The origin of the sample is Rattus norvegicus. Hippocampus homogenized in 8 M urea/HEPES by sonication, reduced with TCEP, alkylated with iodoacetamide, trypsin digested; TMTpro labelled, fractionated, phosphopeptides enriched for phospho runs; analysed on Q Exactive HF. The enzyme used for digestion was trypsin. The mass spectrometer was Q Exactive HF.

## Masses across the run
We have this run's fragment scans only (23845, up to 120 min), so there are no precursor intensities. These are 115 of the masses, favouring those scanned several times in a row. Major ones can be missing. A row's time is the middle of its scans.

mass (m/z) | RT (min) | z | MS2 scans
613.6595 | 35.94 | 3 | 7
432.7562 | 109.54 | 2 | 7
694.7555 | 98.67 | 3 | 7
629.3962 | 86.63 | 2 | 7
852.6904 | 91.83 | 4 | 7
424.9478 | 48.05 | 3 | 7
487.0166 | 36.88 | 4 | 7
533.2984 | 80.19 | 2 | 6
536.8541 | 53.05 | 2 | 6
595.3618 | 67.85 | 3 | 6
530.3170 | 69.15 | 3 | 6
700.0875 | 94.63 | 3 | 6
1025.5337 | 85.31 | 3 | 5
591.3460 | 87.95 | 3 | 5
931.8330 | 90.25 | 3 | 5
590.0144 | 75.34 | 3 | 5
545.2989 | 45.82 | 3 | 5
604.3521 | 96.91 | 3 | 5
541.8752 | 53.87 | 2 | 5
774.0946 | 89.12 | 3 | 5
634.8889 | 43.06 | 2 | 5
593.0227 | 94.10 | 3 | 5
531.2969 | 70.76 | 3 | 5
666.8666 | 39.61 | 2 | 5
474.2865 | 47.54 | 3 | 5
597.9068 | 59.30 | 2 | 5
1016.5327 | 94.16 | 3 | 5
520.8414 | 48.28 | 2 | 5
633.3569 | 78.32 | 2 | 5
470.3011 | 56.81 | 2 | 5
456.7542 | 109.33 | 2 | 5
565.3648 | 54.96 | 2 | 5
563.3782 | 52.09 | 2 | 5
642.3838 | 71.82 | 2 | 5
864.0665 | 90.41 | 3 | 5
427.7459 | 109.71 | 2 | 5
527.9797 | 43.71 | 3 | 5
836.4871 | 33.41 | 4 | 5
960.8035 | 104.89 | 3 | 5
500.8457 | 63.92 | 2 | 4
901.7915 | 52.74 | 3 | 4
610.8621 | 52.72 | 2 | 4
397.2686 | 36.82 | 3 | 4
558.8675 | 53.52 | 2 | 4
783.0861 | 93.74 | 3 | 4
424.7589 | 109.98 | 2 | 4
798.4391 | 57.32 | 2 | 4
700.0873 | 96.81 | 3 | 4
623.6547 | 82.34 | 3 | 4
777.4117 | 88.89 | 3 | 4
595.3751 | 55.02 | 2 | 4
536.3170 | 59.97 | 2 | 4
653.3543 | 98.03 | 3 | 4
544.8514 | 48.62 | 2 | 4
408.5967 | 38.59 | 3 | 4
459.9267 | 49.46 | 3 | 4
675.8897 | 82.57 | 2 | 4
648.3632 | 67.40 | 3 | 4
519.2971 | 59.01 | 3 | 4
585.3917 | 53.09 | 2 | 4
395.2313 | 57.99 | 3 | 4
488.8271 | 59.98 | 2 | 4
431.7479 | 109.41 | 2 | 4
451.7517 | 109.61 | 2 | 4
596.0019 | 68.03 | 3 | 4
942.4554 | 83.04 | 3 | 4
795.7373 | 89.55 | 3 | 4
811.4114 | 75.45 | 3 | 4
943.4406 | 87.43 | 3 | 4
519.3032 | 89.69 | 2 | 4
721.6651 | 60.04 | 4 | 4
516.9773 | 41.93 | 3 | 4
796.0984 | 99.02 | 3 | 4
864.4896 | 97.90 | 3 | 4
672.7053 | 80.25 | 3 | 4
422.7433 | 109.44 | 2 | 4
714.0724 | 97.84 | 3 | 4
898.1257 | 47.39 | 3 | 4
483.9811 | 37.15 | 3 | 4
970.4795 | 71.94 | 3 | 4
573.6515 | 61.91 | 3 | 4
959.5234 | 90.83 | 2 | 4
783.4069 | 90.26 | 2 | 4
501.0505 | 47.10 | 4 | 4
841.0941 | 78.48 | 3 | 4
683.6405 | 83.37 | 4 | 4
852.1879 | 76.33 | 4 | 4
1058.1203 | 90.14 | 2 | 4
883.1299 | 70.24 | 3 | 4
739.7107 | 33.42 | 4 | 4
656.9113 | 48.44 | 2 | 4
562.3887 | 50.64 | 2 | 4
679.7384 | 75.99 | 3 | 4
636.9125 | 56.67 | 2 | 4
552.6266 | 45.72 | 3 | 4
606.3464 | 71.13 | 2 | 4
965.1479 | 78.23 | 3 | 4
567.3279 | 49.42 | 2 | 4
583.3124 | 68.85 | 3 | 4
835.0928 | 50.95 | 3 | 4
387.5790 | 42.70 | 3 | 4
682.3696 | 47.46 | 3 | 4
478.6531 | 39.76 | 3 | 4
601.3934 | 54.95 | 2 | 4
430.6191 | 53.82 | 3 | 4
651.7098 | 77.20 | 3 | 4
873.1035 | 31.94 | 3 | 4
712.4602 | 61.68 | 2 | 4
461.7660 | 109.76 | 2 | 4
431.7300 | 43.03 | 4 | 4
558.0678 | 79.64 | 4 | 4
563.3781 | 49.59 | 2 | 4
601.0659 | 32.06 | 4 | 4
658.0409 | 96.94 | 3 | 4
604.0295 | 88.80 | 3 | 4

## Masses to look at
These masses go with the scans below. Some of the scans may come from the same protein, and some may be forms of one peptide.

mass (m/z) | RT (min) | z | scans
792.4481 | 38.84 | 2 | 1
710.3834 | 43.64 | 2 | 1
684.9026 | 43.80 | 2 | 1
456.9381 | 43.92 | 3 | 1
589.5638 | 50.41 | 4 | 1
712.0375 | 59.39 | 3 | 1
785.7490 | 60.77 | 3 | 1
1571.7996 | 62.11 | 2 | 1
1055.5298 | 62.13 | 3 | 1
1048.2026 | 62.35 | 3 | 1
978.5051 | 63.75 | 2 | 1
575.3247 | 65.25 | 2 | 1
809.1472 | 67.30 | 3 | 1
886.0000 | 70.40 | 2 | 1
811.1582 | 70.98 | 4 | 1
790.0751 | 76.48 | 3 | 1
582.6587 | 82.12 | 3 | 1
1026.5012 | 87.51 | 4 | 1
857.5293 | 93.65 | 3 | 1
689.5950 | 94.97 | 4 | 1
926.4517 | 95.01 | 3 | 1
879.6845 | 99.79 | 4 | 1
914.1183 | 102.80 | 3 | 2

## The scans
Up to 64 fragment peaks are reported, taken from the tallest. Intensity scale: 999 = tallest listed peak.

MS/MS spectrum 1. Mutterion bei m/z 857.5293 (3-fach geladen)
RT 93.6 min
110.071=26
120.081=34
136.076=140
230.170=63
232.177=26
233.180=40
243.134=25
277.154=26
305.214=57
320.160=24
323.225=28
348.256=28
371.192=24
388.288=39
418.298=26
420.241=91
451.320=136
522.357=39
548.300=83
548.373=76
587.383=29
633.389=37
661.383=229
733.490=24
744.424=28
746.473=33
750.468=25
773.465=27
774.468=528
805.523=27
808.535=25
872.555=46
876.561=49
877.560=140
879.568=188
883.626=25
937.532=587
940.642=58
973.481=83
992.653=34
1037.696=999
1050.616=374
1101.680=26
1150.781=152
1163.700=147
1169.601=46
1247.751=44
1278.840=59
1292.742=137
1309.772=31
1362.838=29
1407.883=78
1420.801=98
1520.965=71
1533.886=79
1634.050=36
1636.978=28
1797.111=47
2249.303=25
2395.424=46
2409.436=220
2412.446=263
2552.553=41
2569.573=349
Possible sequences:
* (tmtpro)-DQLIYLLEQLPGK(tmtpro)K(tmtpro)	99%
Source protein: Vacuolar protein sorting-associated protein 33B (Vps33b, Q63616)
Matched peaks: 136.076 [imm. Y] | 243.134 [internal LE] | 277.154 [internal IY] | 305.214 [intact tag] | 371.192 [internal LEQ] | 420.241 [b1] | 451.320 [y1] | 548.300 [b2] | 587.383 [internal PGK(tmtpro)] | 633.389 [a3] | 661.383 [b3] | 746.473 [a4] | 774.468 [b4] | 883.626 [y2] | 937.532 [b5] | 940.642 [y3] | 1037.696 [y4] | 1050.616 [b6] | 1150.781 [y5] | 1163.700 [b7] | 1278.840 [y6] | 1292.742 [b8] | 1407.883 [y7] | 1420.801 [b9] | 1520.965 [y8] | 1533.886 [b10] | 1634.050 [y9] | 1797.111 [y10]

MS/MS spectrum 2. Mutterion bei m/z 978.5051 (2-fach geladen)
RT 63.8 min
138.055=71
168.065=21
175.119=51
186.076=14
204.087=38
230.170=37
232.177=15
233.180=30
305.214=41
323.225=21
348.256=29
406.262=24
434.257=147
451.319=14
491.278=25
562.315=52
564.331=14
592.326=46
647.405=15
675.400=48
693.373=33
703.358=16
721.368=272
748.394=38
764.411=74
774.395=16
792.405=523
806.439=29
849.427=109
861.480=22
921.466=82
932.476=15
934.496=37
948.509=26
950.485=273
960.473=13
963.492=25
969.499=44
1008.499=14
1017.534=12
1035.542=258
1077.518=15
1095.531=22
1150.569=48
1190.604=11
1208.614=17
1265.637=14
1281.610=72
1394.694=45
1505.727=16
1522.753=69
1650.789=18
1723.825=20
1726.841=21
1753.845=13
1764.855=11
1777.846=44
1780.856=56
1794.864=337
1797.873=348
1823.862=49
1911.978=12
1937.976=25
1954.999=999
Possible sequences:
* (tmtpro)-EQLMN(deam)SSLGSGTASLR	99%
Source protein: Disks large homolog 4 (Dlg4, P31016)
Matched peaks: 175.119 [y1] | 305.214 [intact tag] | 406.262 [a1] | 434.257 [b1] | 562.315 [b2] | 647.405 [a3] | 675.400 [b3] | 748.394 [y8] | 806.439 [b4] | 861.480 [y9] | 921.466 [b5] | 948.509 [y10] | 969.499 [parent-H2O 2+] | 1008.499 [b6] | 1017.534 [y11-H2O] | 1035.542 [y11] | 1077.518 [b7-H2O] | 1095.531 [b7] | 1150.569 [y12] | 1190.604 [b8-H2O] | 1208.614 [b8] | 1265.637 [b9] | 1281.610 [y13] | 1394.694 [y14] | 1505.727 [y15-NH3] | 1522.753 [y15] | 1650.789 [b14-H2O] | 1764.855 [b15-NH3]

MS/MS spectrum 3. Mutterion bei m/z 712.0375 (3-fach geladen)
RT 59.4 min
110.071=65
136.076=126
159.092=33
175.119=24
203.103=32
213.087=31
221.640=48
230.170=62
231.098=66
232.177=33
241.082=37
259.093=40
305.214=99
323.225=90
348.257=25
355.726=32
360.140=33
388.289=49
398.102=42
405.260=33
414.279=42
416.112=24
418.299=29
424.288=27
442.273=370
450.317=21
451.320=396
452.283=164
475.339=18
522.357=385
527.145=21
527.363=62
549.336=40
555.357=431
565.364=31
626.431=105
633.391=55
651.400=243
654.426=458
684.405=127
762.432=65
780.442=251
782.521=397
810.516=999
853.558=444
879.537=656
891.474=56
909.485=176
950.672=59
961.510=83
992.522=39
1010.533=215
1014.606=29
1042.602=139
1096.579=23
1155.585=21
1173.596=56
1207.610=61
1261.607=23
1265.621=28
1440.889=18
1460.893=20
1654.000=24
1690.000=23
Possible sequences:
* (tmtpro)-HLVGVC(triox)YTEEEAK(tmtpro)	90%
Source protein: Cytochrome c-1 (Cyc1, D3ZFQ8)
Matched peaks: 110.071 [imm. H] | 136.076 [imm. Y] | 203.103 [internal TE-CO] | 213.087 [internal TE-H2O] | 221.640 [b1 2+] | 231.098 [internal TE] | 241.082 [internal EE-H2O] | 259.093 [internal EE] | 305.214 [intact tag] | 360.140 [internal TEE] | 398.102 [internal C(triox)YT-H2O] | 414.279 [a1] | 416.112 [internal C(triox)YT] | 442.273 [b1] | 451.320 [y1] | 522.357 [y2] | 527.363 [a2] | 555.357 [b2] | 626.431 [a3] | 633.391 [y3-H2O] | 651.400 [y3] | 654.426 [b3] | 762.432 [y4-H2O] | 780.442 [y4] | 782.521 [a5] | 810.516 [b5] | 891.474 [y5-H2O] | 909.485 [y5] | 961.510 [b6] | 992.522 [y6-H2O] | 1010.533 [y6] | 1155.585 [y7-H2O] | 1173.596 [y7] | 1207.610 [b8-H2O]

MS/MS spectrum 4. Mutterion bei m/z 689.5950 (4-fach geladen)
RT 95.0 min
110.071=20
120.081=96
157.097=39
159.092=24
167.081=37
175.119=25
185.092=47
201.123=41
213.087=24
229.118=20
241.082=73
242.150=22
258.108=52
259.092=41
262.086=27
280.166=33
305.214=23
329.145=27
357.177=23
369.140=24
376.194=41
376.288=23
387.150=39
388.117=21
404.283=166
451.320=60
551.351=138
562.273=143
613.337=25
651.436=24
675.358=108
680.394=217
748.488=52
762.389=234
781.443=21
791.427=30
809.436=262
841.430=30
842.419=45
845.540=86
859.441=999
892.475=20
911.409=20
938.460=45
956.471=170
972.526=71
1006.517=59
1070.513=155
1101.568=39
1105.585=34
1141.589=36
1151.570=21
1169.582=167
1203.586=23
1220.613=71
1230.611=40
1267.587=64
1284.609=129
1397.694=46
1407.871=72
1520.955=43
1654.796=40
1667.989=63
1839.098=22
Possible sequences:
* (tmtpro)-VFEEM(ox)NVDLQEELPSLWNSR	99%
Source protein: Myc box-dependent-interacting protein 1 (Bin1, O08839)
Matched peaks: 120.081 [imm. F] | 157.097 [internal PS-CO] | 159.092 [imm. W] | 167.081 [internal PS-H2O] | 175.119 [y1] | 185.092 [internal PS] | 201.123 [internal SL] | 229.118 [internal DL] | 241.082 [internal EE-H2O] | 242.150 [internal LQ] | 258.108 [internal QE] | 259.092 [internal EE] | 262.086 [internal M(ox)N] | 305.214 [intact tag] | 329.145 [internal NVD] | 357.177 [internal DLQ] | 369.140 [internal QEE-H2O] | 376.194 [y3] | 376.288 [a1] | 387.150 [internal QEE] | 404.283 [b1] | 551.351 [b2] | 562.273 [y4] | 675.358 [y5] | 680.394 [b3] | 762.389 [y6] | 781.443 [a4] | 791.427 [b4-H2O] | 809.436 [b4] | 841.430 [y7-H2O] | 842.419 [y7-NH3] | 859.441 [y7] | 892.475 [b5-CH4SO] | 938.460 [b5-H2O] | 956.471 [b5] | 972.526 [y8] | 1006.517 [b6-CH4SO] | 1070.513 [b6] | 1101.568 [y9] | 1105.585 [b7-CH4SO] | 1141.589 [a7] | 1151.570 [b7-H2O] | 1169.582 [b7] | 1220.613 [b8-CH4SO] | 1230.611 [y10] | 1267.587 [b8-NH3] | 1284.609 [b8] | 1397.694 [b9] | 1654.796 [b11]

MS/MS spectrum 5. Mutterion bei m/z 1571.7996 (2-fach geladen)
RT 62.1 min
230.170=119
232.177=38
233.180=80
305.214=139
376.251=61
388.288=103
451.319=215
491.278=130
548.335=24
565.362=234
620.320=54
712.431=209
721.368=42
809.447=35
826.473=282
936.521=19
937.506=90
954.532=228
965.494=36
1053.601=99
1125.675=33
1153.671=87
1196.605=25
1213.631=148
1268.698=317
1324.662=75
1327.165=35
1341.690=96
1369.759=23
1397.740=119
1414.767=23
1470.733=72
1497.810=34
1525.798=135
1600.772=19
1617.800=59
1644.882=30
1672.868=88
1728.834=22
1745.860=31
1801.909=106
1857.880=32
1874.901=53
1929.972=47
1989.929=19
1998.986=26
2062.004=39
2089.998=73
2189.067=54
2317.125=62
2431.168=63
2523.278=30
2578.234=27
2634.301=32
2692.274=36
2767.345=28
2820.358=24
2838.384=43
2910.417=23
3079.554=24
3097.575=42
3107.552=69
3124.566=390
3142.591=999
Possible sequences:
* (tmtpro)-ADETK(tmtpro)DEQFEQC(cam)VQNFNK(tmtpro)	99%
Source protein: Myc box-dependent-interacting protein 1 (Bin1, O08839)
Matched peaks: 305.214 [intact tag] | 376.251 [b1] | 451.319 [y1] | 491.278 [b2] | 548.335 [y2-NH3] | 565.362 [y2] | 620.320 [b3] | 712.431 [y3] | 721.368 [b4] | 809.447 [y4-NH3] | 826.473 [y4] | 937.506 [y5-NH3] | 954.532 [y5] | 965.494 [b11 2+] | 1053.601 [y6] | 1125.675 [a5] | 1153.671 [b5] | 1196.605 [y7-NH3] | 1213.631 [y7] | 1268.698 [b6] | 1324.662 [y8-NH3] | 1341.690 [y8] | 1397.740 [b7] | 1470.733 [y9] | 1497.810 [a8] | 1525.798 [b8] | 1600.772 [y10-NH3] | 1617.800 [y10] | 1644.882 [a9] | 1672.868 [b9] | 1728.834 [y11-NH3] | 1745.860 [y11] | 1801.909 [b10] | 1857.880 [y12-NH3] | 1874.901 [y12] | 1929.972 [b11] | 1989.929 [y13] | 2062.004 [a12] | 2089.998 [b12] | 2189.067 [b13] | 2317.125 [b14] | 2431.168 [b15] | 2523.278 [y15] | 2578.234 [b16] | 2634.301 [y16-H2O] | 2692.274 [b17] | 2767.345 [y17] | 3142.591 [parent]

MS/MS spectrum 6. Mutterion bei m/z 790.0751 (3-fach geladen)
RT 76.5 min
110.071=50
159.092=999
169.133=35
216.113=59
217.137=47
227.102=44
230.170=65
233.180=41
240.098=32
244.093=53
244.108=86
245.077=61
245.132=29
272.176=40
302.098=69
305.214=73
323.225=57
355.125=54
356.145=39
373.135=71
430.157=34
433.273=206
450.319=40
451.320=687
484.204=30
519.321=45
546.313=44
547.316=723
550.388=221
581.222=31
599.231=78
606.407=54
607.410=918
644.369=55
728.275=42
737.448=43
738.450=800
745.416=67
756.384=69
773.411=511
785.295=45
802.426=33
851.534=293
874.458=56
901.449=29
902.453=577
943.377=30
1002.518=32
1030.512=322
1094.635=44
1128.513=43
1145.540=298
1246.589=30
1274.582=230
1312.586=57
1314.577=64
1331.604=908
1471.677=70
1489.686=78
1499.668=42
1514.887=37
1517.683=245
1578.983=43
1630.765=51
Possible sequences:
* (tmtpro)-QNPEEQDEGWLMGVK(tmtpro)	99%
Source protein: Myc box-dependent-interacting protein 1 (Bin1, O08839)
Matched peaks: 159.092 [imm. W] | 216.113 [internal GW-CO] | 217.137 [internal LM-CO] | 227.102 [internal PE] | 244.093 [internal QD] | 244.108 [internal GW] | 245.077 [internal DE] | 245.132 [internal LM] | 302.098 [internal DEG] | 305.214 [intact tag] | 355.125 [internal EQD-H2O] | 356.145 [internal PEE] | 373.135 [internal EQD] | 430.157 [internal QDEG] | 433.273 [b1] | 451.320 [y1] | 484.204 [internal PEEQ] | 547.316 [b2] | 550.388 [y2] | 599.231 [internal PEEQD] | 607.410 [y3] | 644.369 [b3] | 728.275 [internal PEEQDE] | 738.450 [y4] | 745.416 [a4] | 756.384 [b4-NH3] | 773.411 [b4] | 851.534 [y5] | 874.458 [a5] | 902.453 [b5] | 1002.518 [a6] | 1030.512 [b6] | 1094.635 [y7] | 1128.513 [b7-NH3] | 1145.540 [b7] | 1246.589 [a8] | 1274.582 [b8] | 1314.577 [b9-NH3] | 1331.604 [b9] | 1489.686 [a10] | 1499.668 [b10-H2O] | 1517.683 [b10] | 1630.765 [b11]

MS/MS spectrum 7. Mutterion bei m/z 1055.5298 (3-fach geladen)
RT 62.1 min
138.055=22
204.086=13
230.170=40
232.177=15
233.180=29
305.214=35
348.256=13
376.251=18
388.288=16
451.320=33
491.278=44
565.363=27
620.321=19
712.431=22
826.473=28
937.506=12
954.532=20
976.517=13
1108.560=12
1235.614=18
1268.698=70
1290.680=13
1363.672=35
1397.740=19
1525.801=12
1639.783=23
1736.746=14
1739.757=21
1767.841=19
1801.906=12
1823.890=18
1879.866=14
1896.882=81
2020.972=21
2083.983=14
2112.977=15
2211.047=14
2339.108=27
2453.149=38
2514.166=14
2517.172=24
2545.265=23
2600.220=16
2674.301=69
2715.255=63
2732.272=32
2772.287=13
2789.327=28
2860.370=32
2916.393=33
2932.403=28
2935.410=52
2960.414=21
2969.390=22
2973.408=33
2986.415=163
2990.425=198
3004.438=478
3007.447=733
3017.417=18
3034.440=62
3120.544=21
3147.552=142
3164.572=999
Possible sequences: not identified

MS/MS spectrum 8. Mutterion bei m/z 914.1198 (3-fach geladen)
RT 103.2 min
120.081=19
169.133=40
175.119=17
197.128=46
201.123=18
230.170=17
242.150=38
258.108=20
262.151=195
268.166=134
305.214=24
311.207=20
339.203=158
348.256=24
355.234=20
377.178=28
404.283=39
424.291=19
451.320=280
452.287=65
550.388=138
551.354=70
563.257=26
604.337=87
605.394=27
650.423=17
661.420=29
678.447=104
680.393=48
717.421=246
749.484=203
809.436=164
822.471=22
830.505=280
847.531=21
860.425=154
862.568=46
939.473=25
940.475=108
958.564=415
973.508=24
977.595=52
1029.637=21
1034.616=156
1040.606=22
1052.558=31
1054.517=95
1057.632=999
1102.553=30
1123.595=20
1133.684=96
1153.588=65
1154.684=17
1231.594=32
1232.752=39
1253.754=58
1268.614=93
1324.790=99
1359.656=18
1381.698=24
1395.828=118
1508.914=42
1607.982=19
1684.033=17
Relative to scan 4, the neutral mass is about 15.01 Da lighter. Shared peaks include that scan's b1, b2, b3, b4 and y1.
Possible sequences:
* (tmtpro)-VFEEMNVDLQEELPSLWN(deam)SR	99%
Source protein: Myc box-dependent-interacting protein 1 (Bin1, O08839)
Matched peaks: 120.081 [imm. F] | 175.119 [y1] | 262.151 [y2] | 305.214 [intact tag] | 377.178 [y3] | 404.283 [b1] | 551.354 [b2] | 563.257 [y4] | 680.393 [b3] | 809.436 [b4] | 860.425 [y7] | 940.475 [b5] | 973.508 [y8] | 1054.517 [b6] | 1102.553 [y9] | 1153.588 [b7] | 1231.594 [y10] | 1268.614 [b8] | 1359.656 [y11] | 1381.698 [b9]

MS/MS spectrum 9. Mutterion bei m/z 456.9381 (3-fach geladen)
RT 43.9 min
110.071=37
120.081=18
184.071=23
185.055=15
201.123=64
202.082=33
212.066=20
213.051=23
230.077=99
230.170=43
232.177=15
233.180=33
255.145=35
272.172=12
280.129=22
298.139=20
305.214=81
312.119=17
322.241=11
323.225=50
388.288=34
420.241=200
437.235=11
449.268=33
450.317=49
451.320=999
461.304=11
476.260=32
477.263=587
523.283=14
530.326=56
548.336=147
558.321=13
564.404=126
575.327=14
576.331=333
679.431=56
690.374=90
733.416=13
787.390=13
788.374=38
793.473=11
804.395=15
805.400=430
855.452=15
Possible sequences:
* (tmtpro)-DGVNDIK(tmtpro)	99%
Source protein: a variant or close relative of cAMP-dependent protein kinase catalytic subunit beta (Prkacb, P68182)
Matched peaks: 202.082 [internal ND-CO] | 230.077 [internal ND] | 305.214 [intact tag] | 420.241 [b1] | 449.268 [a2] | 451.320 [y1] | 477.263 [b2] | 548.336 [a3] | 558.321 [b3-H2O] | 564.404 [y2] | 576.331 [b3] | 679.431 [y3] | 690.374 [b4] | 787.390 [b5-H2O] | 788.374 [b5-NH3] | 793.473 [y4] | 805.400 [b5]

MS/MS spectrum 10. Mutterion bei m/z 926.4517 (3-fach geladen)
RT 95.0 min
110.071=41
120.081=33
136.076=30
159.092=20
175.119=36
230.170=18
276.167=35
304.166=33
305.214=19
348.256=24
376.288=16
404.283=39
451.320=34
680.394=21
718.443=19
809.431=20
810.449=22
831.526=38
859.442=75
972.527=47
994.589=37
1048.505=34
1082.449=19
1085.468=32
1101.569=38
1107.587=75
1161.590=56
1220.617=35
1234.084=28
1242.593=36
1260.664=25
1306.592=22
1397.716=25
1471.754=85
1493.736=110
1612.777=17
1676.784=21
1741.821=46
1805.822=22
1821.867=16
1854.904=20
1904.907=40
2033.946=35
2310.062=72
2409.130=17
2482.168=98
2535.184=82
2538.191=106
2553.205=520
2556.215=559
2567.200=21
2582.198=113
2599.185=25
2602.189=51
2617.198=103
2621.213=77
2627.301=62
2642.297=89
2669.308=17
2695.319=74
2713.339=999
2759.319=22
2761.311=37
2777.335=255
Possible sequences:
* (tmtpro)-VFEEM(ox)NVDLQEELPSLWNSR + a sodium ion in place of a proton (+21.982 Da) (site open)	40%
Source protein: Myc box-dependent-interacting protein 1 (Bin1, O08839), if the peptide is right
Matched peaks: 120.081 [imm. F] | 159.092 [imm. W] | 175.119 [y1] | 305.214 [intact tag] | 376.288 [a1] | 404.283 [b1] | 680.394 [b3] | 809.431 [b4] | 859.442 [y7] | 972.527 [y8] | 1101.569 [y9] | 1242.593 [b8-CH4SO] | 1306.592 [b8] | 1471.754 [y12] | 1612.777 [b11-CH4SO] | 1676.784 [b11] | 1741.821 [b12-CH4SO] | 1805.822 [b12] | 1821.867 [y15] | 1854.904 [b13-CH4SO] | 1904.907 [y16-CH4SO] | 2033.946 [y17-CH4SO] | 2310.062 [y19-CH4SO] | 2777.335 [parent]

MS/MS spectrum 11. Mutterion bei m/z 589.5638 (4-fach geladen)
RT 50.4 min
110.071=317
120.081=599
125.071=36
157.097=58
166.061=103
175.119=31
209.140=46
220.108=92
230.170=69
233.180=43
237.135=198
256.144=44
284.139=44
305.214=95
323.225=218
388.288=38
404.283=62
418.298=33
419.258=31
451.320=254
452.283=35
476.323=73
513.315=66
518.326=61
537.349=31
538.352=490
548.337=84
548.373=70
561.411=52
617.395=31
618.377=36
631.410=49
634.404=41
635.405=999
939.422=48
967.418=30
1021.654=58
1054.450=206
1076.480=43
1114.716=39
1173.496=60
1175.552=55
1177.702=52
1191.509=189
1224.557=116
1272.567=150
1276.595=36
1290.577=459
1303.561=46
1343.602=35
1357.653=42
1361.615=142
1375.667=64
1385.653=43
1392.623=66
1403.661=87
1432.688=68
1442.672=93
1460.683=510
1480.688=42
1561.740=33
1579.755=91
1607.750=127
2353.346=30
Possible sequences:
* (tmtpro)-VHSDSETDDIGFIPSK(tmtpro)	99%
Source protein: Disks large homolog 4 (Dlg4, P31016)
Matched peaks: 110.071 [imm. H] | 120.081 [imm. F] | 305.214 [intact tag] | 404.283 [b1] | 451.320 [y1] | 538.352 [y2] | 617.395 [y3-H2O] | 618.377 [y3-NH3] | 635.405 [y3] | 1175.552 [b8] | 1272.567 [b9-H2O] | 1290.577 [b9] | 1375.667 [a10] | 1385.653 [b10-H2O] | 1403.661 [b10] | 1432.688 [a11] | 1442.672 [b11-H2O] | 1460.683 [b11] | 1579.755 [a12] | 1607.750 [b12]

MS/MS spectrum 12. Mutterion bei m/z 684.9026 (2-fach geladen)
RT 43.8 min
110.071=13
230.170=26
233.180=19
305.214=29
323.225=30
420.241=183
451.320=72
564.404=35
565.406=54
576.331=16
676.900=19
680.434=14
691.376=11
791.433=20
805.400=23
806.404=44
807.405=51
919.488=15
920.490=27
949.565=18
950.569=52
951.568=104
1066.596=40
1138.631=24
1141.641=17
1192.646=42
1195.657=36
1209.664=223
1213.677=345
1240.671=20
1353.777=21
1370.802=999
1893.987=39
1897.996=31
Same neutral mass as scan 9, at another charge and at about the same time. Shared peaks include that scan's b1, b3, b5, y1 and y2.
Possible sequences:
* (tmtpro)-DGVNDIK(tmtpro)	85%
* (tmtpro)-DNSPSLK(tmtpro)	5%
The fragments do not clearly separate these candidates.
Source protein: a variant or close relative of cAMP-dependent protein kinase catalytic subunit beta (Prkacb, P68182)
Matched peaks, taking the likeliest candidate: 305.214 [intact tag] | 420.241 [b1] | 451.320 [y1] | 564.404 [y2] | 576.331 [b3] | 805.400 [b5] | 949.565 [y6]

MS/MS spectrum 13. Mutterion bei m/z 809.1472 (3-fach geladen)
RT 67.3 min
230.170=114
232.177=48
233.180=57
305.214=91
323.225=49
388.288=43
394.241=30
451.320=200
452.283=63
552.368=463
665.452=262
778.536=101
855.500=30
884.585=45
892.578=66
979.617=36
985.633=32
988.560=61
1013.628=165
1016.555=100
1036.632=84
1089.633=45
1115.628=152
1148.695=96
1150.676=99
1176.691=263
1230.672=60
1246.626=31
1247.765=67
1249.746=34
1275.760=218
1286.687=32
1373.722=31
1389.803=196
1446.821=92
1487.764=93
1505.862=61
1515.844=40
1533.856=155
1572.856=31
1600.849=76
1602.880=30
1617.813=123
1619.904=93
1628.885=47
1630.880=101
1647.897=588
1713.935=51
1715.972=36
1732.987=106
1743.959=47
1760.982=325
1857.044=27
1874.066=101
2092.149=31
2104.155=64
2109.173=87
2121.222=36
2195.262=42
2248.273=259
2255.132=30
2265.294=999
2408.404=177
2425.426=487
Possible sequences:
* (tmtpro)-FK(tmtpro)EYVNGSNLITK(tmtpro)	99%
Source protein: SLIT-ROBO Rho GTPase-activating protein 3 (Srgap3, F1M5M9)
Matched peaks: 305.214 [intact tag] | 451.320 [y1] | 452.283 [b1] | 552.368 [y2] | 665.452 [y3] | 778.536 [y4] | 884.585 [b2] | 892.578 [y5] | 979.617 [y6] | 985.633 [a3] | 1013.628 [b3] | 1036.632 [y7] | 1148.695 [a4] | 1150.676 [y8] | 1176.691 [b4] | 1247.765 [a5] | 1249.746 [y9] | 1275.760 [b5] | 1389.803 [b6] | 1446.821 [b7] | 1505.862 [a8] | 1515.844 [b8-H2O] | 1533.856 [b8] | 1619.904 [a9] | 1630.880 [b9-NH3] | 1647.897 [b9] | 1732.987 [a10] | 1743.959 [b10-NH3] | 1760.982 [b10] | 1857.044 [b11-NH3] | 1874.066 [b11] | 2425.426 [parent]

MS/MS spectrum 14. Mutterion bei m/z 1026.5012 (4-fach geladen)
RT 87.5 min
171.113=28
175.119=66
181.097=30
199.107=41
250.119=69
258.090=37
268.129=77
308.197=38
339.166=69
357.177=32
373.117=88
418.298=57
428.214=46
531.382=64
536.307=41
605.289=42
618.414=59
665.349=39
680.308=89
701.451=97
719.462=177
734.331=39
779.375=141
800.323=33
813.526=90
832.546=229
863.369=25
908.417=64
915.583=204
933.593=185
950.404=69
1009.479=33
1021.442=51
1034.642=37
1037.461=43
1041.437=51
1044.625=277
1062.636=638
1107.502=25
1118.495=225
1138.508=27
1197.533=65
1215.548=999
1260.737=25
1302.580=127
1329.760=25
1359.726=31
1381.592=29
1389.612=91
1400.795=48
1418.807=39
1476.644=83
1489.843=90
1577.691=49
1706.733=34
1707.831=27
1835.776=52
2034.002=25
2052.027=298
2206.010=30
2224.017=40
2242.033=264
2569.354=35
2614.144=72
Possible sequences:
* (tmtpro)-LLSTITEPTSAAPC(cam)DPPLVEETSSSPPASEESEVDR	99%
Source protein: Phosphatidylinositol 3,4,5-trisphosphate-dependent Rac exchanger 1 protein (Prex1, A0A8I6GLR6)
Matched peaks: 171.113 [internal PT-CO] | 175.119 [y1] | 181.097 [internal PT-H2O] | 199.107 [internal PT] | 258.090 [internal PC(cam)] | 308.197 [internal PPL] | 357.177 [internal PTSA] | 373.117 [internal PC(cam)D] | 418.298 [b1] | 428.214 [internal PTSAA] | 531.382 [b2] | 536.307 [internal PPLVE] | 605.289 [y5] | 618.414 [b3] | 665.349 [internal PPLVEE] | 680.308 [internal PC(cam)DPPL] | 701.451 [b4-H2O] | 719.462 [b4] | 734.331 [y6] | 832.546 [b5] | 863.369 [y7] | 915.583 [b6-H2O] | 933.593 [b6] | 950.404 [y8] | 1021.442 [y9] | 1034.642 [a7] | 1044.625 [b7-H2O] | 1062.636 [b7] | 1118.495 [y10] | 1197.533 [y11-H2O] | 1215.548 [y11] | 1260.737 [b9] | 1302.580 [y12] | 1329.760 [b10-H2O] | 1389.612 [y13] | 1400.795 [b11-H2O] | 1418.807 [b11] | 1476.644 [y14] | 1489.843 [b12] | 1577.691 [y15] | 1706.733 [y16] | 1835.776 [y17] | 2224.017 [y21-H2O] | 2242.033 [y21] | 2614.144 [y24]

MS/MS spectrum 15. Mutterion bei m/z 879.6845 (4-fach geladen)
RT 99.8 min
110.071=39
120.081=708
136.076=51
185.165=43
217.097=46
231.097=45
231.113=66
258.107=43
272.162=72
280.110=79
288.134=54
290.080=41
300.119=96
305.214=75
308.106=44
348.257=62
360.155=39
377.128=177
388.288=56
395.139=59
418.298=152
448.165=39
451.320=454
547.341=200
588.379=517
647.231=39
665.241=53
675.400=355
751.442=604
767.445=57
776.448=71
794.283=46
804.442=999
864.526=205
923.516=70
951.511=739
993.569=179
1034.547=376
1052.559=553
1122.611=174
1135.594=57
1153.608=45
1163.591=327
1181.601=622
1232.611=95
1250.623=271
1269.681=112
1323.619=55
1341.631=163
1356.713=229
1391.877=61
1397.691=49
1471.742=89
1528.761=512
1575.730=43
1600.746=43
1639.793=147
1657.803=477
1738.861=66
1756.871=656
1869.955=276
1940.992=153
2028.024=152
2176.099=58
Possible sequences:
* (tmtpro)-LEQEFTEC(cam)FSAIVEGDSFEEIYHK(tmtpro)	99%
Source protein: Disks large homolog 4 (Dlg4, P31016)
Matched peaks: 110.071 [imm. H] | 120.081 [imm. F] | 136.076 [imm. Y] | 231.097 [internal TE] | 258.107 [internal EQ] | 272.162 [internal SAI] | 280.110 [internal C(cam)F-CO] | 290.080 [internal EC(cam)] | 305.214 [intact tag] | 308.106 [internal C(cam)F] | 377.128 [internal C(cam)FS-H2O] | 395.139 [internal C(cam)FS] | 418.298 [b1] | 451.320 [y1] | 547.341 [b2] | 588.379 [y2] | 675.400 [b3] | 751.442 [y3] | 776.448 [a4] | 804.442 [b4] | 864.526 [y4] | 923.516 [a5] | 951.511 [b5] | 993.569 [y5] | 1034.547 [b6-H2O] | 1052.559 [b6] | 1122.611 [y6] | 1153.608 [a7] | 1163.591 [b7-H2O] | 1181.601 [b7] | 1269.681 [y7] | 1323.619 [b8-H2O] | 1341.631 [b8] | 1356.713 [y8] | 1471.742 [y9] | 1528.761 [y10] | 1575.730 [b10] | 1639.793 [y11-H2O] | 1657.803 [y11] | 1738.861 [y12-H2O] | 1756.871 [y12] | 1869.955 [y13] | 1940.992 [y14] | 2028.024 [y15]

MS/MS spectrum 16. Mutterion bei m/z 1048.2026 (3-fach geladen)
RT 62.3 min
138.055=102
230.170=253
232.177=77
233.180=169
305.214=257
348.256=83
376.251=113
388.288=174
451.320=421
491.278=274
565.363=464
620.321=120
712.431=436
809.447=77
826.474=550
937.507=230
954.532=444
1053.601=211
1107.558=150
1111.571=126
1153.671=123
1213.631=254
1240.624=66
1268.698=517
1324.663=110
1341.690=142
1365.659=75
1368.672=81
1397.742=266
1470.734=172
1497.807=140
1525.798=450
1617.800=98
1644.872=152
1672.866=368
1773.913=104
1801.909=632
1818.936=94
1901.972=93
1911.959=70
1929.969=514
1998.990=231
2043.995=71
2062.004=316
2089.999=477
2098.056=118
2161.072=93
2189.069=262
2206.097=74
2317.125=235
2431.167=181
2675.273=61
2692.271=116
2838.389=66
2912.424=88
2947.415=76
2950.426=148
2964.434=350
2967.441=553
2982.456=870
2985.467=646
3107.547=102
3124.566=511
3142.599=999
Same neutral mass as scan 5, at another charge and at about the same time. Recurring here: scan 5's y3, y4, y5, y6, y7, y8, y9 and y10.
Possible sequences:
* (tmtpro)-ADETK(tmtpro)DEQFEQC(cam)VQNFNK(tmtpro)	99%
Source protein: Myc box-dependent-interacting protein 1 (Bin1, O08839)
Matched peaks: 305.214 [intact tag] | 348.256 [a1] | 376.251 [b1] | 451.320 [y1] | 491.278 [b2] | 565.363 [y2] | 620.321 [b3] | 712.431 [y3] | 809.447 [y4-NH3] | 826.474 [y4] | 937.507 [y5-NH3] | 954.532 [y5] | 1053.601 [y6] | 1153.671 [b5] | 1213.631 [y7] | 1268.698 [b6] | 1324.663 [y8-NH3] | 1341.690 [y8] | 1397.742 [b7] | 1470.734 [y9] | 1497.807 [a8] | 1525.798 [b8] | 1617.800 [y10] | 1644.872 [a9] | 1672.866 [b9] | 1773.913 [a10] | 1801.909 [b10] | 1901.972 [a11] | 1911.959 [b11-H2O] | 1929.969 [b11] | 2062.004 [a12] | 2089.999 [b12] | 2161.072 [a13] | 2189.069 [b13] | 2317.125 [b14] | 2431.167 [b15] | 2675.273 [b17-NH3] | 2692.271 [b17] | 3142.599 [parent]

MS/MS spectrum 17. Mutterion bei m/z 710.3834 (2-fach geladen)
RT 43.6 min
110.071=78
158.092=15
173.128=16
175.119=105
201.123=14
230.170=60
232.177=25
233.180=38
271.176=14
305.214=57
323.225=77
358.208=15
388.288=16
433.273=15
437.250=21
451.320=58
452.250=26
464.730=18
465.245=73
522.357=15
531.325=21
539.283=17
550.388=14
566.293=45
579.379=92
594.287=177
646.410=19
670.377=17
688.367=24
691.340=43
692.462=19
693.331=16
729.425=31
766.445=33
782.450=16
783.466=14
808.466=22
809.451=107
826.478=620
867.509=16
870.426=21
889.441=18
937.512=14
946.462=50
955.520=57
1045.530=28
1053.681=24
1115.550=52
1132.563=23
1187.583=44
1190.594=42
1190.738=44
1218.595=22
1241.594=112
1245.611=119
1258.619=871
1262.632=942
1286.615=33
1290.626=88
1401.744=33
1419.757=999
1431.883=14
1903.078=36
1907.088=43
Possible sequences:
* (tmtpro)-C(cam)EPPTGVSLR	99%
Source protein: Cytochrome c-1 (Cyc1, D3ZFQ8)
Matched peaks: 158.092 [y1-NH3] | 175.119 [y1] | 271.176 [y2-NH3] | 305.214 [intact tag] | 358.208 [y3-NH3] | 437.250 [a1] | 452.250 [internal PPTGV] | 465.245 [b1] | 531.325 [y5] | 539.283 [internal PPTGVS] | 566.293 [a2] | 594.287 [b2] | 691.340 [b3] | 729.425 [y7] | 808.466 [y8-H2O] | 809.451 [y8-NH3] | 826.478 [y8] | 889.441 [b5] | 937.512 [y9-H2O] | 946.462 [b6] | 955.520 [y9] | 1045.530 [b7] | 1132.563 [b8] | 1419.757 [parent]

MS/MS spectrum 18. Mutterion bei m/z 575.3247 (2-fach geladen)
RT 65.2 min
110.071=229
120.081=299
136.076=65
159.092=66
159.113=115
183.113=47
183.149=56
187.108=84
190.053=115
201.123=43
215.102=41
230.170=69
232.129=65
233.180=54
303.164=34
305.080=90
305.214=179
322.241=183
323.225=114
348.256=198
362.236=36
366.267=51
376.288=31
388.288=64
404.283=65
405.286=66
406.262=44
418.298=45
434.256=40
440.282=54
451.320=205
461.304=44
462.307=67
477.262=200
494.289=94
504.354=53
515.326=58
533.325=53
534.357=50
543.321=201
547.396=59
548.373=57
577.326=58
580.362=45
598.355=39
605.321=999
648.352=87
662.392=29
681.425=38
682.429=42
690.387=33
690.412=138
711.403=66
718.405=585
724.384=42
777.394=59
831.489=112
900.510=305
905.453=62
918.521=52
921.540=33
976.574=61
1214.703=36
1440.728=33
Possible sequences:
* (tmtpro)-GDQILSVN	65%
* (tmtpro)-GDQLLSVN	30%
I/L variants: identical fragment masses.
Source protein: Disks large homolog 4 (Dlg4, P31016) (or a close relative)
Matched peaks, taking the likeliest candidate: 215.102 [y2-NH3] | 232.129 [y2] | 305.214 [intact tag] | 362.236 [b1] | 477.262 [b2] | 577.326 [a3] | 605.321 [b3] | 690.412 [a4] | 718.405 [b4] | 831.489 [b5] | 900.510 [b6-H2O] | 918.521 [b6]

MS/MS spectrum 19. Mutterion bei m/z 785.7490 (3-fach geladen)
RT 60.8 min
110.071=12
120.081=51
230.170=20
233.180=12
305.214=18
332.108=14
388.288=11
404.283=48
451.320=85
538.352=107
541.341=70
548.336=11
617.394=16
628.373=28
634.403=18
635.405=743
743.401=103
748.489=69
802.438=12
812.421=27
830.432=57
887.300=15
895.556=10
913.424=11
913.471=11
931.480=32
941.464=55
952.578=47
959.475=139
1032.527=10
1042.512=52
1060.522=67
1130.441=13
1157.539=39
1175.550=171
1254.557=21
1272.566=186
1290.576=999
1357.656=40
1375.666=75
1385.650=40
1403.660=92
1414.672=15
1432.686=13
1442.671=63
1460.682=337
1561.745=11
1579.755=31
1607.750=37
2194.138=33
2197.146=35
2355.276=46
The same neutral mass as scan 11, in a different charge state, but 10 min later. The peaks in common include that scan's b8, b9, b10, b11, b12, y1, y2 and y3.
Possible sequences:
* (tmtpro)-VHSDSETDDIGFIPSK(tmtpro)	99%
Source protein: Disks large homolog 4 (Dlg4, P31016)
Matched peaks: 110.071 [imm. H] | 120.081 [imm. F] | 305.214 [intact tag] | 332.108 [internal DSE] | 404.283 [b1] | 451.320 [y1] | 538.352 [y2] | 541.341 [b2] | 617.394 [y3-H2O] | 628.373 [b3] | 635.405 [y3] | 743.401 [b4] | 748.489 [y4] | 802.438 [a5] | 812.421 [b5-H2O] | 830.432 [b5] | 895.556 [y5] | 931.480 [a6] | 941.464 [b6-H2O] | 952.578 [y6] | 959.475 [b6] | 1032.527 [a7] | 1042.512 [b7-H2O] | 1060.522 [b7] | 1157.539 [b8-H2O] | 1175.550 [b8] | 1272.566 [b9-H2O] | 1290.576 [b9] | 1375.666 [a10] | 1385.650 [b10-H2O] | 1403.660 [b10] | 1432.686 [a11] | 1442.671 [b11-H2O] | 1460.682 [b11] | 1579.755 [a12] | 1607.750 [b12]

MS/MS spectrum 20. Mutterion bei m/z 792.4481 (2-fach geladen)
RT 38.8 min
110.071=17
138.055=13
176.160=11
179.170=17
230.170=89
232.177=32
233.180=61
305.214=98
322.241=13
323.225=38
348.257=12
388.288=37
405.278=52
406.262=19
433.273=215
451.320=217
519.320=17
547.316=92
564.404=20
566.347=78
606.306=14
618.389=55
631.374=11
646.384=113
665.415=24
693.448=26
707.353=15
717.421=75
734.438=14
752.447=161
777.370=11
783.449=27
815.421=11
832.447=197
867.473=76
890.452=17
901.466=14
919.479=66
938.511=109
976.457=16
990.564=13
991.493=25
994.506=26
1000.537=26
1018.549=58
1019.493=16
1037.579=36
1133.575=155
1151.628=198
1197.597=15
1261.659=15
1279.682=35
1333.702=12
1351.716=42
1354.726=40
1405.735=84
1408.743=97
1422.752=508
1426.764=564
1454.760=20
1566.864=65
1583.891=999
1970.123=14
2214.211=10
Possible sequences:
* (tmtpro)-QNVADSVDK(tmtpro)	99%
Source protein: Phosphatidylinositol 3,4,5-trisphosphate-dependent Rac exchanger 1 protein (Prex1, A0A8I6GLR6)
Matched peaks: 305.214 [intact tag] | 405.278 [a1] | 433.273 [b1] | 451.320 [y1] | 519.320 [a2] | 547.316 [b2] | 566.347 [y2] | 618.389 [a3] | 646.384 [b3] | 665.415 [y3] | 717.421 [b4] | 734.438 [y4-H2O] | 752.447 [y4] | 783.449 [parent-H2O 2+] | 815.421 [b5-NH3] | 832.447 [b5] | 867.473 [y5] | 901.466 [b6-H2O] | 919.479 [b6] | 938.511 [y6] | 1000.537 [b7-H2O] | 1018.549 [b7] | 1037.579 [y7] | 1133.575 [b8] | 1151.628 [y8] | 1583.891 [parent]

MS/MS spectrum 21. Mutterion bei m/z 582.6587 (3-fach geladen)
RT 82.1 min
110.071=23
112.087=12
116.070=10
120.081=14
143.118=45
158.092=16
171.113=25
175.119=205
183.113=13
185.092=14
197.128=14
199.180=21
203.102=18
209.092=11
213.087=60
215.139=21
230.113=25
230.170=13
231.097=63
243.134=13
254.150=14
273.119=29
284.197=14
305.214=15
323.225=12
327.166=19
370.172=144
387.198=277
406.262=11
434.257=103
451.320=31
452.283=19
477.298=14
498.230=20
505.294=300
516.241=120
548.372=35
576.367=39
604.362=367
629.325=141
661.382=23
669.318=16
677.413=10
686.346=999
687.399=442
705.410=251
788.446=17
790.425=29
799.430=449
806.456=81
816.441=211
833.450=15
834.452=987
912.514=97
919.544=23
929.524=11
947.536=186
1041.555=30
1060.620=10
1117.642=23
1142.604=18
Possible sequences:
* (tmtpro)-EAVTEILGIEPDR	99%
Source protein: Translin (Tsn, E9PT79)
Matched peaks: 112.087 [imm. R-NH3] | 143.118 [internal AV-CO] | 158.092 [y1-NH3] | 171.113 [internal AV] | 175.119 [y1] | 185.092 [internal PD-CO] | 203.102 [internal TE-CO] | 213.087 [internal PD] | 215.139 [internal EI-CO] | 231.097 [internal TE] | 243.134 [internal EI] | 273.119 [y2-NH3] | 284.197 [internal ILG] | 305.214 [intact tag] | 370.172 [y3-NH3] | 387.198 [y3] | 406.262 [a1] | 434.257 [b1] | 477.298 [a2] | 498.230 [y4-H2O] | 505.294 [b2] | 516.241 [y4] | 576.367 [a3] | 604.362 [b3] | 629.325 [y5] | 669.318 [y6-NH3] | 677.413 [a4] | 686.346 [y6] | 687.399 [b4-H2O] | 705.410 [b4] | 799.430 [y7] | 806.456 [a5] | 816.441 [b5-H2O] | 834.452 [b5] | 912.514 [y8] | 919.544 [a6] | 929.524 [b6-H2O] | 947.536 [b6] | 1041.555 [y9] | 1060.620 [b7] | 1117.642 [b8] | 1142.604 [y10]

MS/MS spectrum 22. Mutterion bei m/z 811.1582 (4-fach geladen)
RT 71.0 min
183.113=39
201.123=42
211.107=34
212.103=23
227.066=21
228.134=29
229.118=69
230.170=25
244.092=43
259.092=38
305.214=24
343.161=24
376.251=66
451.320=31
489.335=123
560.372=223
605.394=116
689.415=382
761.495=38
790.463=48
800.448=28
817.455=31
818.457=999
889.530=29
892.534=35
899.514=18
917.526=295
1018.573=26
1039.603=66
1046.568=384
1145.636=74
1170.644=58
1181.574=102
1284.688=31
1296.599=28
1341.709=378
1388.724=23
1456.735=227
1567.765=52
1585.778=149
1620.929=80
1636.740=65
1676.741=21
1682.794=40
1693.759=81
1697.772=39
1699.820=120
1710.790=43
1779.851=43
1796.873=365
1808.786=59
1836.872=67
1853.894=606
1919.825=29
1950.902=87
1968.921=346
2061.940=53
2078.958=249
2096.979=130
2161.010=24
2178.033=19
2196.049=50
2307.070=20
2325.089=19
Possible sequences:
* (tmtpro)-ALAEEVEVQDGPNEDGNMFMRPGK(tmtpro)	99%
Source protein: Cytochrome c-1 (Cyc1, D3ZFQ8)
Matched peaks: 201.123 [internal EV-CO] | 211.107 [internal EV-H2O] | 212.103 [internal PN] | 228.134 [internal VQ] | 229.118 [internal EV] | 244.092 [internal QD] | 259.092 [internal EE] | 305.214 [intact tag] | 343.161 [internal VQD] | 376.251 [b1] | 451.320 [y1] | 489.335 [b2] | 560.372 [b3] | 605.394 [y3] | 689.415 [b4] | 761.495 [y4] | 790.463 [a5] | 800.448 [b5-H2O] | 818.457 [b5] | 889.530 [a6] | 892.534 [y5] | 899.514 [b6-H2O] | 917.526 [b6] | 1018.573 [a7] | 1039.603 [y6] | 1046.568 [b7] | 1145.636 [b8] | 1170.644 [y7] | 1284.688 [y8] | 1341.709 [y9] | 1388.724 [b10] | 1456.735 [y10] | 1567.765 [y11-H2O] | 1585.778 [y11] | 1682.794 [y12-NH3] | 1699.820 [y12] | 1779.851 [y13-NH3] | 1796.873 [y13] | 1836.872 [y14-NH3] | 1853.894 [y14] | 1950.902 [y15-H2O] | 1968.921 [y15] | 2078.958 [y16-H2O] | 2096.979 [y16] | 2178.033 [y17-H2O] | 2196.049 [y17] | 2307.070 [y18-H2O] | 2325.089 [y18]

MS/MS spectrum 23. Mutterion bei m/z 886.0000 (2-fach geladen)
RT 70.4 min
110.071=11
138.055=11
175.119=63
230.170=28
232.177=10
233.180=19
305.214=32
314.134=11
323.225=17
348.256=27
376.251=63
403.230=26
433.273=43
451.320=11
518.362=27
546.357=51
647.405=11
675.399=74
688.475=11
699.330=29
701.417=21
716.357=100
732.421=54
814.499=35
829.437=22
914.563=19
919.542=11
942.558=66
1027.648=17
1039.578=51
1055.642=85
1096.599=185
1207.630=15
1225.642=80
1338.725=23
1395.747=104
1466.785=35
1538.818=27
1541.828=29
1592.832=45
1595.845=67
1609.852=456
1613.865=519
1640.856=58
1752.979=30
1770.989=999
Possible sequences:
* (tmtpro)-AGIEGPLLPSEVER	99%
Source protein: Protein SON (Son, F1MAQ7)
Matched peaks: 175.119 [y1] | 305.214 [intact tag] | 314.134 [internal PSE] | 348.256 [a1] | 376.251 [b1] | 403.230 [y3] | 433.273 [b2] | 518.362 [a3] | 546.357 [b3] | 647.405 [a4] | 675.399 [b4] | 699.330 [y6-NH3] | 716.357 [y6] | 732.421 [b5] | 829.437 [y7] | 914.563 [a7] | 942.558 [b7] | 1027.648 [a8] | 1039.578 [y9] | 1055.642 [b8] | 1096.599 [y10] | 1207.630 [y11-H2O] | 1225.642 [y11] | 1338.725 [y12] | 1395.747 [y13] | 1770.989 [parent]

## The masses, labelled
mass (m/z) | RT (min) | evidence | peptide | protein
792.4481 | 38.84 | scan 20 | (tmtpro)-QNVADSVDK(tmtpro) | Prex1
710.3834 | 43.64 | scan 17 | (tmtpro)-C(cam)EPPTGVSLR | Cyc1
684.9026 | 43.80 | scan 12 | (tmtpro)-DGVNDIK(tmtpro) | a variant or close relative of Prkacb
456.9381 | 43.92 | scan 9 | (tmtpro)-DGVNDIK(tmtpro) | a variant or close relative of Prkacb
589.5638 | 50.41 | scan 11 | (tmtpro)-VHSDSETDDIGFIPSK(tmtpro) | Dlg4
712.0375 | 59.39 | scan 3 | (tmtpro)-HLVGVC(triox)YTEEEAK(tmtpro) | Cyc1
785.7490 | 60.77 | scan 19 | (tmtpro)-VHSDSETDDIGFIPSK(tmtpro) | Dlg4
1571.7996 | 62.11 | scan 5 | (tmtpro)-ADETK(tmtpro)DEQFEQC(cam)VQNFNK(tmtpro) | Bin1
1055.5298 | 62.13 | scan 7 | not assigned | -
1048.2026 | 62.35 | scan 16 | (tmtpro)-ADETK(tmtpro)DEQFEQC(cam)VQNFNK(tmtpro) | Bin1
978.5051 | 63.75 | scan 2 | (tmtpro)-EQLMN(deam)SSLGSGTASLR | Dlg4
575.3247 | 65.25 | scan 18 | (tmtpro)-GDQILSVN (I or L uncertain) | Dlg4 (or a close relative)
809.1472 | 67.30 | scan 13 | (tmtpro)-FK(tmtpro)EYVNGSNLITK(tmtpro) | Srgap3
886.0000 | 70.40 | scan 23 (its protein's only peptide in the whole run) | (tmtpro)-AGIEGPLLPSEVER | Son (rests on one peptide)
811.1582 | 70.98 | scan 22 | (tmtpro)-ALAEEVEVQDGPNEDGNMFMRPGK(tmtpro) | Cyc1
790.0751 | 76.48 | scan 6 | (tmtpro)-QNPEEQDEGWLMGVK(tmtpro) | Bin1
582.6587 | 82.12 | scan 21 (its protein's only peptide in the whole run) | (tmtpro)-EAVTEILGIEPDR | Tsn (rests on one peptide)
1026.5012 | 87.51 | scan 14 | (tmtpro)-LLSTITEPTSAAPC(cam)DPPLVEETSSSPPASEESEVDR | Prex1
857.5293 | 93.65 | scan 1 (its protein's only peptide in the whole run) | (tmtpro)-DQLIYLLEQLPGK(tmtpro)K(tmtpro) | Vps33b (rests on one peptide)
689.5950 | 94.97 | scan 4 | (tmtpro)-VFEEM(ox)NVDLQEELPSLWNSR | Bin1
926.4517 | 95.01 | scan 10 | (tmtpro)-VFEEM(ox)NVDLQEELPSLWNSR with a sodium ion in place of a proton (+21.982 Da) (unlocalised) (only a guess) | Bin1, if the peptide is right
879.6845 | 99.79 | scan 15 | (tmtpro)-LEQEFTEC(cam)FSAIVEGDSFEEIYHK(tmtpro) | Dlg4
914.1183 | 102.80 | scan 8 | (tmtpro)-VFEEMNVDLQEELPSLWN(deam)SR | Bin1

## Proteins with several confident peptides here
- Scans 2, 11, 15, 18 and 19: 4 peptides of Disks large homolog 4 (Dlg4, P31016). These scans cover residues 356-363, 409-424, 476-491 and 680-703 of its 724 residues. 1 of the peptides could also come from a close relative.
- Scans 3, 17 and 22: 3 peptides of Cytochrome c-1 (Cyc1, D3ZFQ8). These scans cover residues 135-171 and 220-229 of its 326 residues.
- Scans 4, 5, 6, 8 and 16: 3 peptides of Myc box-dependent-interacting protein 1 (Bin1, O08839). These scans cover residues 36-53, 215-234 and 548-562 of its 588 residues. Scan 10 may belong here too.
- Scans 14 and 20: 2 peptides of Phosphatidylinositol 3,4,5-trisphosphate-dependent Rac exchanger 1 protein (Prex1, A0A8I6GLR6). These scans cover residues 76-84 and 1090-1125 of its 1646 residues.